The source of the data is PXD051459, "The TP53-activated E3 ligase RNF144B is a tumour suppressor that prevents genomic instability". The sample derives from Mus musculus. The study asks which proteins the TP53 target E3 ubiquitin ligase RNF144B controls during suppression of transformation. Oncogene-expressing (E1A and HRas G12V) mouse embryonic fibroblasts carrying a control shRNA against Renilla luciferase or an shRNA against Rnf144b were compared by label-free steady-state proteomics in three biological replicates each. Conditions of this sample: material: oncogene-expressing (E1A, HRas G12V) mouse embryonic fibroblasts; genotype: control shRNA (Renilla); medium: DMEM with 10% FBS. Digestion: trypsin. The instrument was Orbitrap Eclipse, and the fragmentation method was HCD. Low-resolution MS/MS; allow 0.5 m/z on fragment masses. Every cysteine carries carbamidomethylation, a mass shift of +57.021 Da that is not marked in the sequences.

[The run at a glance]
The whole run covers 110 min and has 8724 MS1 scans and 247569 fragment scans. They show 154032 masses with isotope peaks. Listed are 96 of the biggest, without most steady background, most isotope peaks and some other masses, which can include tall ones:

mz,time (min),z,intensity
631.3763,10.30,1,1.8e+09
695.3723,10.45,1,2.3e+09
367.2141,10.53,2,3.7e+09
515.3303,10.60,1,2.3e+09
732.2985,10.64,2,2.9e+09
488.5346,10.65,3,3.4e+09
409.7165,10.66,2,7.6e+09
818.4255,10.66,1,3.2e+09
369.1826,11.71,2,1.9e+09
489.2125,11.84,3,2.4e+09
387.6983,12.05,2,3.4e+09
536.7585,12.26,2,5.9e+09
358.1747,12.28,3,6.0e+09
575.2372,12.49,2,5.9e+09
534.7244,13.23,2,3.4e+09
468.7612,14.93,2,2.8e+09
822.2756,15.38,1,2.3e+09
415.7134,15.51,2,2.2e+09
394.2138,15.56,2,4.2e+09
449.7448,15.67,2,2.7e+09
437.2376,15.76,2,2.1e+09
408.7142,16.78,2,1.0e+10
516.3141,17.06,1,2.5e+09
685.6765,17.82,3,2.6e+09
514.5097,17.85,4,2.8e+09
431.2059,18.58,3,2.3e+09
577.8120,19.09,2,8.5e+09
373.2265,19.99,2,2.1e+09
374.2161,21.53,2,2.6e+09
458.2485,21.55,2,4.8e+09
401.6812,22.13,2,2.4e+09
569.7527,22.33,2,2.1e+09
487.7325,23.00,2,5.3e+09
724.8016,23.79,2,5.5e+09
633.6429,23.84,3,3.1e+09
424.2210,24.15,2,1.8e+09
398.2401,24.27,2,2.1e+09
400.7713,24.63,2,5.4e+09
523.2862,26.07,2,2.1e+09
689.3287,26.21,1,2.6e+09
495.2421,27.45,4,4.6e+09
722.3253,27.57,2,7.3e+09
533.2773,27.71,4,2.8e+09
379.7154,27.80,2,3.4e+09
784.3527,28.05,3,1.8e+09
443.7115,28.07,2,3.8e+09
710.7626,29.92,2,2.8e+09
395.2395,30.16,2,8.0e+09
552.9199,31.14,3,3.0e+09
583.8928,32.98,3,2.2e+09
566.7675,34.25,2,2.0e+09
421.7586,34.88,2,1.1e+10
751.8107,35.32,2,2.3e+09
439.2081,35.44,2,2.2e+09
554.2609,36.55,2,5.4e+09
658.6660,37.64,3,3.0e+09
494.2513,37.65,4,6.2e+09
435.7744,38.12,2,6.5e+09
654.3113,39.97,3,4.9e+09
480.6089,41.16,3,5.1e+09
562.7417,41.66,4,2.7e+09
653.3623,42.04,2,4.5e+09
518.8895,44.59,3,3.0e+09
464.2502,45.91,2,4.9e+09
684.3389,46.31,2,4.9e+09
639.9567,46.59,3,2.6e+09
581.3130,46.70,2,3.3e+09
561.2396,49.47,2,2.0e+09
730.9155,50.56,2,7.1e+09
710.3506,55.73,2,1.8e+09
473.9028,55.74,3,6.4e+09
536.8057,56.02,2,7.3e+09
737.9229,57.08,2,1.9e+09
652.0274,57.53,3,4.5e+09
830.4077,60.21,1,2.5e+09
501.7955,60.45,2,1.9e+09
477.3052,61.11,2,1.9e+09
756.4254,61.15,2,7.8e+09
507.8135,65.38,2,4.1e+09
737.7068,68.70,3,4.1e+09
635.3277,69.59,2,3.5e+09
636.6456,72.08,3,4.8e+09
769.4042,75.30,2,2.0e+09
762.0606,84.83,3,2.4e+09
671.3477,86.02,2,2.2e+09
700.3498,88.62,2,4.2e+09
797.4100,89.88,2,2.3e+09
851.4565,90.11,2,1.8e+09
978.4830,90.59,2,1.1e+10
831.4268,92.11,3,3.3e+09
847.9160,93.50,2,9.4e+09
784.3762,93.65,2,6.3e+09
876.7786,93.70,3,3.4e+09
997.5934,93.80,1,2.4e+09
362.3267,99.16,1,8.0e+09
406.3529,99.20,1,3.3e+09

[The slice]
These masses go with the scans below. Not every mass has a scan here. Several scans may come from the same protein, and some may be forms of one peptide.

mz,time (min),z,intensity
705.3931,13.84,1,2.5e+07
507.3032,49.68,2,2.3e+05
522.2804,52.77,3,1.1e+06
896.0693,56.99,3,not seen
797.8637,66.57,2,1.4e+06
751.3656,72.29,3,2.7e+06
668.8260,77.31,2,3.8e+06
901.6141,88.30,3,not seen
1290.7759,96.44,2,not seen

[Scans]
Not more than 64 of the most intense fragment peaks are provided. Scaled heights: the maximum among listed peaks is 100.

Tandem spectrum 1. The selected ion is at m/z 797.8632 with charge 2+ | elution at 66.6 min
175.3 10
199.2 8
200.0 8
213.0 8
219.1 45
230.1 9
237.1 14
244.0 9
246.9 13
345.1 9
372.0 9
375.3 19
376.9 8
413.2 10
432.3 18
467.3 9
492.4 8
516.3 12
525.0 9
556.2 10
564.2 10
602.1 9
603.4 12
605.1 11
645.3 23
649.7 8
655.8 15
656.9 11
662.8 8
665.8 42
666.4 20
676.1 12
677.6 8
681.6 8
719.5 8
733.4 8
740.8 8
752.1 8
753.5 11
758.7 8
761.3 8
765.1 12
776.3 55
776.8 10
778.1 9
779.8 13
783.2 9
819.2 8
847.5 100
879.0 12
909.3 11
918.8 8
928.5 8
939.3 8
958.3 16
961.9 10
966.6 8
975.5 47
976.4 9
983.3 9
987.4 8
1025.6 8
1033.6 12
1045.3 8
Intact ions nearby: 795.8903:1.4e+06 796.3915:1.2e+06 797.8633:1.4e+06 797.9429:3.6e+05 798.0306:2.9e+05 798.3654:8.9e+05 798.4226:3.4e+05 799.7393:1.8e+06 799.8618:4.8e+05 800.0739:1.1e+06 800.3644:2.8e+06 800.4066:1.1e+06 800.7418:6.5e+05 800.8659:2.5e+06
Assigned peaks: 175.3 is y1 +R, 516.3 is y4 +EIV, 645.3 is y5 +E, 776.3 is y6 +M, 847.5 is y7 +A, 975.5 is y8 +Q, 740.8 is y13(2+), 246.9 is b2 +DM, 375.3 is b3 +Q, 432.3 is b4 +G, 819.2 is b8, 665.8 is y12-H2O(2+), 603.4 is b6-NH3, 219.1 is a2, 602.1 is b6-H2O or y11-H2O(2+), 976.4 is y8+i
Peptide: DMQGSTQAMEEIVR
Match probability: 0.99

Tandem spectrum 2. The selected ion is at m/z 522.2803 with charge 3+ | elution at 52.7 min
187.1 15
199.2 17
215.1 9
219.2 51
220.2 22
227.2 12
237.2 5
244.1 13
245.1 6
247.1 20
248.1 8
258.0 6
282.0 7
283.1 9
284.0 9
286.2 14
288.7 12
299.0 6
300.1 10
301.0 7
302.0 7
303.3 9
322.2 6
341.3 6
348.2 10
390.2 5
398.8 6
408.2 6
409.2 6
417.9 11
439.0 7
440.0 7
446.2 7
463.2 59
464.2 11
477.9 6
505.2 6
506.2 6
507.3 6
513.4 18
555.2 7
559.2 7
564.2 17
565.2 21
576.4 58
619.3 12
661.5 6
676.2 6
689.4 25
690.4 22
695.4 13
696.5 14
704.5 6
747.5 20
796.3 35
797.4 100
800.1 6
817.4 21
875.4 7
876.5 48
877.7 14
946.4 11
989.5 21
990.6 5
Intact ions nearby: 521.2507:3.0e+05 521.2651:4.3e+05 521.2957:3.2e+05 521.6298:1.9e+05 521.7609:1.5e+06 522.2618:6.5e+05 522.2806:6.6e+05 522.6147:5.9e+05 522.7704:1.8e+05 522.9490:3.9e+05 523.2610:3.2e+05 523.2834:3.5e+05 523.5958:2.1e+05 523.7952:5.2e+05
Assigned peaks: 303.3 is y2 +QR, 463.2 is y3 +C, 576.4 is y4 +L, 288.7 is y4(2+), 689.4 is y5 +L, 875.4 is y7 +GE, 946.4 is y8 +A, 322.2 is b3 +LAH, 506.2 is b5 +PS, 619.3 is b6 +L, 747.5 is b8 +AG, 876.5 is b9 +E, 989.5 is b10 +L, 286.2 is y2-NH3, 446.2 is y3-NH3, 464.2 is y3+i, 990.6 is b10+i
Peptide: LAHPSLAGELLCQR
Match probability: 0.99

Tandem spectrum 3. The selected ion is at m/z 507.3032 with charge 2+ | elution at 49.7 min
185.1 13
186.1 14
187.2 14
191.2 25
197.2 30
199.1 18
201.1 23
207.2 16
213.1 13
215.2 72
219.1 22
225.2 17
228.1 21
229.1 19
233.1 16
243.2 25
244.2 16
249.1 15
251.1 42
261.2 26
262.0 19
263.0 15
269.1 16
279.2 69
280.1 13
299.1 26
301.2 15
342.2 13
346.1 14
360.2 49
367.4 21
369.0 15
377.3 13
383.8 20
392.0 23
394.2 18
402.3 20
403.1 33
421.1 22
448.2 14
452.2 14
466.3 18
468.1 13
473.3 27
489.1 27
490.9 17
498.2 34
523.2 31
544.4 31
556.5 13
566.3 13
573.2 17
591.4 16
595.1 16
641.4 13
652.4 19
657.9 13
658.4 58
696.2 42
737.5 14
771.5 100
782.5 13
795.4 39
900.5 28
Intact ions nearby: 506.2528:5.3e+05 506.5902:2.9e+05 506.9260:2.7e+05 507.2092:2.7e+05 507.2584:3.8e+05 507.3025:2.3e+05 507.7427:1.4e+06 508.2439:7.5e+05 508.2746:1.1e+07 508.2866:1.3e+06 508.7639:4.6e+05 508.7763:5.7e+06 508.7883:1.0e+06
Assigned peaks: 261.2 is y2 +NK, 360.2 is y3 +V, 473.3 is y4 +I, 544.4 is y5 +A, 658.4 is y6 +N, 771.5 is y7 +L, 243.2 is b2 +EI, 342.2 is y3-H2O, 641.4 is y6-NH3, 225.2 is b2-H2O, 452.2 is b4-H2O, 215.2 is a2, 498.2 is precursor-H2O(2+)
Peptide: EILNAIVNK
Match probability: 0.99

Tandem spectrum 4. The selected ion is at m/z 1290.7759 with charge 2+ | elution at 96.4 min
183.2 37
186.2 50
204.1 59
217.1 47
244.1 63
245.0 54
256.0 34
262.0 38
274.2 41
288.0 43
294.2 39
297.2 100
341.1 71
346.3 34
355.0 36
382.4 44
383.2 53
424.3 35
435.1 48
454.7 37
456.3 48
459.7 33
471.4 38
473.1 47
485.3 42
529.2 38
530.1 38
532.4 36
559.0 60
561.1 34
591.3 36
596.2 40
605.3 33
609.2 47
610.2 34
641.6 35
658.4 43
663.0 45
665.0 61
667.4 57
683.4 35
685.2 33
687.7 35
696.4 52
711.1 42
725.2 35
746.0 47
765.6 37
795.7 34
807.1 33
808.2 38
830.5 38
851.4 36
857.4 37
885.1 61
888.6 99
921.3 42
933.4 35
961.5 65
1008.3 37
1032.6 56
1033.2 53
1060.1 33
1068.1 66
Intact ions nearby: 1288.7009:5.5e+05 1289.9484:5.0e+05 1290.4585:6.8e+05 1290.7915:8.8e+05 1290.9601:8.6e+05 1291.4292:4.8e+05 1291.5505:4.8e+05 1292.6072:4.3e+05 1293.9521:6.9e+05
Assigned peaks: 288.0 is y2 +IR, 424.3 is y4-H2O
Peptide: WLPLLGQLLLLWPRAAQPAGPIR at M+1
Match probability: 0.30

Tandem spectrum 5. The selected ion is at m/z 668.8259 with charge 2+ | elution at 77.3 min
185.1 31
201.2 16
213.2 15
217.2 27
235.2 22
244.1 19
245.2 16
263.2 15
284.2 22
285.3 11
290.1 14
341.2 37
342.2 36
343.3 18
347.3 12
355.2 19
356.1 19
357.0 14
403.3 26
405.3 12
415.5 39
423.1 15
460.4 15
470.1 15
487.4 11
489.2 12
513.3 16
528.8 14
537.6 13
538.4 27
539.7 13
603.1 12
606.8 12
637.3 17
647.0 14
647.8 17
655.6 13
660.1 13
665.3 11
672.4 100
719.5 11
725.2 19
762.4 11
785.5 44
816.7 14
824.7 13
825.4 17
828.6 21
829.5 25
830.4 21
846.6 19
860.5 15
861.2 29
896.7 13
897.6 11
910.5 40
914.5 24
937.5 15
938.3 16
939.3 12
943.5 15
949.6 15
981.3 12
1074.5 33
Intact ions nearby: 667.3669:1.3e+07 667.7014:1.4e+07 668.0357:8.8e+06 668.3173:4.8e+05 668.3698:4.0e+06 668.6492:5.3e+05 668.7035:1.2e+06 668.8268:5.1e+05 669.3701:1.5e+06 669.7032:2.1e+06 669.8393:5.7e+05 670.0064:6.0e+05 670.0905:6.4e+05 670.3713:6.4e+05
Assigned peaks: 347.3 is y3 +SLK, 460.4 is y4 +I, 672.4 is y6 +PD, 785.5 is y7 +L, 914.5 is y8 +E, 1074.5 is y9 +C, 263.2 is b2 +FD, 423.1 is b3 +C, 665.3 is b5 +EL, 762.4 is b6 +P, 235.2 is a2, 660.1 is precursor-H2O(2+)
Peptide: FDCELPDISLK
Match probability: 0.99

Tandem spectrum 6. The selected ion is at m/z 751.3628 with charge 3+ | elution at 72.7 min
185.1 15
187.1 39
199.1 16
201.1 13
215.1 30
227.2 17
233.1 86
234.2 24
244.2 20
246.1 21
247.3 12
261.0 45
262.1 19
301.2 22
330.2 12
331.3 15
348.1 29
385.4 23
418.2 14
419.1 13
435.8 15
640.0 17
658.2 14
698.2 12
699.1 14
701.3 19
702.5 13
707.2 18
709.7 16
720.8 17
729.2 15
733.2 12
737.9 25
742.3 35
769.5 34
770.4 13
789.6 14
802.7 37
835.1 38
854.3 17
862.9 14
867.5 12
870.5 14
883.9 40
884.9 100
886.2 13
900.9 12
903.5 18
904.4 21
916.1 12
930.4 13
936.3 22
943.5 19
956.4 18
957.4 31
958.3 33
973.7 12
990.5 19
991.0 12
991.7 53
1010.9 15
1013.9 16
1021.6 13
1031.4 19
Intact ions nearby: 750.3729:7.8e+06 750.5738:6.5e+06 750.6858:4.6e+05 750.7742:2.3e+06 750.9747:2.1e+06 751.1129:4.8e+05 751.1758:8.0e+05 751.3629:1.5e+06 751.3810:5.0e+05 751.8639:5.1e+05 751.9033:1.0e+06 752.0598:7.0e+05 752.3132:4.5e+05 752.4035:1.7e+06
Assigned peaks: 261.0 is y2 +NK, 707.2 is y6, 835.1 is y7 +Q, 418.2 is y7(2+), 936.3 is y8 +T, 301.2 is b4, 699.1 is b8, 904.4 is b18(2+)
Peptide: SGGVILN(deam)GEGTDTNTQDFLANK
Match probability: 0.35
Competing matches: SGGVILNGEGTDTN(deam)TQDFLANK (0.05)

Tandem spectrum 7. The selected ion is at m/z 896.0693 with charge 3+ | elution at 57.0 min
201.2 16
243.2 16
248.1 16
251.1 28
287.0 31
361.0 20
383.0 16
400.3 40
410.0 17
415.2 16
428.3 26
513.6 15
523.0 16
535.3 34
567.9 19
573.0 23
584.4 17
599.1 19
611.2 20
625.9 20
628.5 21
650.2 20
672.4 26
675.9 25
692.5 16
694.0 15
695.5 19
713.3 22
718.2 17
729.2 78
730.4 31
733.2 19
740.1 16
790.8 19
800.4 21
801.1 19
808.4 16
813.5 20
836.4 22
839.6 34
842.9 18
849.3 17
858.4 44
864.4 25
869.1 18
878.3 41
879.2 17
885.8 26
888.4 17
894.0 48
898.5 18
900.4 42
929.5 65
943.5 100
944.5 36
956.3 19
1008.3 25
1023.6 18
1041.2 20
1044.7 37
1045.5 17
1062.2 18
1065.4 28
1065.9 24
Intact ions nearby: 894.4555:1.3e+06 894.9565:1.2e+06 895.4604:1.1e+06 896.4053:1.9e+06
Assigned peaks: 248.1 is y2 +TK, 535.3 is y5 +SEA, 672.4 is y6 +H, 729.2 is y7 +G, 858.4 is y8 +E, 929.5 is y9 +A, 1044.7 is y10 +D, 836.4 is y16(2+), 894.0 is y17(2+) +N(deam), 943.5 is y18(2+) +V, 839.6 is y24(3+), 428.3 is b5, 900.4 is b9, 650.2 is b13(2+), 400.3 is a5, 1008.3 is y19(2+) or b20(2+), 730.4 is y7+i, 1045.5 is y10+i
Peptide: LGAGEEDEVN(deam)GNLLETDAEGHSEATK
Match probability: 0.85
Competing matches: LGAGEEDEVNGN(deam)LLETDAEGHSEATK (0.10)

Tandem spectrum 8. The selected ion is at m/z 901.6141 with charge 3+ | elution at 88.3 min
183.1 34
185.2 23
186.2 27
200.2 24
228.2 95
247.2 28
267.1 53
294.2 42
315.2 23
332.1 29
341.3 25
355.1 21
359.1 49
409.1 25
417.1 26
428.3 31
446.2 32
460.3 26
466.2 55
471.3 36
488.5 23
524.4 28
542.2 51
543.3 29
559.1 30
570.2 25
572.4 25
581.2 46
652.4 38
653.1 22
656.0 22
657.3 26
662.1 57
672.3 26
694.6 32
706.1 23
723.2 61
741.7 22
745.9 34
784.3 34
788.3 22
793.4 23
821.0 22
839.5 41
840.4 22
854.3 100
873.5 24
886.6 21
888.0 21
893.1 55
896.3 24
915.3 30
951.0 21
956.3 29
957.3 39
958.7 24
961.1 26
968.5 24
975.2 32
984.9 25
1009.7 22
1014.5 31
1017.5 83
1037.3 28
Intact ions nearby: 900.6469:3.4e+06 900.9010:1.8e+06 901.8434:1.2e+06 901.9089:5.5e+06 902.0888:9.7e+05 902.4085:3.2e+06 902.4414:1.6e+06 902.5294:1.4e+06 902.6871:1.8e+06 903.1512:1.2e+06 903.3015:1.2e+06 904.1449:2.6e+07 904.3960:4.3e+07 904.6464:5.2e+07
Assigned peaks: 359.1 is y3 +IVK, 968.5 is y18(2+), 839.5 is b9, 1009.7 is b11 +GI, 1017.5 is b20(2+), 228.2 is y2-H2O, 958.7 is b19-H2O(2+), 341.3 is y3-H2O or b7(2+), 741.7 is y13(2+) or b15(2+), 840.4 is b9+i
Peptide: VVKIAGISAGILVFILLLLVVIVIVK
Match probability: 0.90

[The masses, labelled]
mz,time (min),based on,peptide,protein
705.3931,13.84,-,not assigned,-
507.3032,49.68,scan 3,EILNAIVNK,Pms1
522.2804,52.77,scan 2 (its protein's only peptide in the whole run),LAHPSLAGELLCQR,Man2b2 (rests on one peptide)
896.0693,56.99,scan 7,LGAGEEDEVN(deam)GNLLETDAEGHSEATK (site uncertain),Dst
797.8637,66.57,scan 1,DMQGSTQAMEEIVR,Dst
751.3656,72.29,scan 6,SGGVILN(deam)GEGTDTNTQDFLANK (only a guess),"Dst, if the peptide is right"
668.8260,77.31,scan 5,FDCELPDISLK,Rb1cc1
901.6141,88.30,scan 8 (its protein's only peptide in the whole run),VVKIAGISAGILVFILLLLVVIVIVK,Ptprk (rests on one peptide)
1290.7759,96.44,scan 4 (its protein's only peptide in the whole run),WLPLLGQLLLLWPRAAQPAGPIR at M+1 (only a guess),"Man2b2, if the peptide is right (rests on one peptide)"

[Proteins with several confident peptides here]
- Scans 1 and 7: 2 peptides of Dystonin (Dst, Q91ZU6). These scans cover residues 3618-3631 and 3744-3769 of its 7393 residues. Scan 6 may belong here too.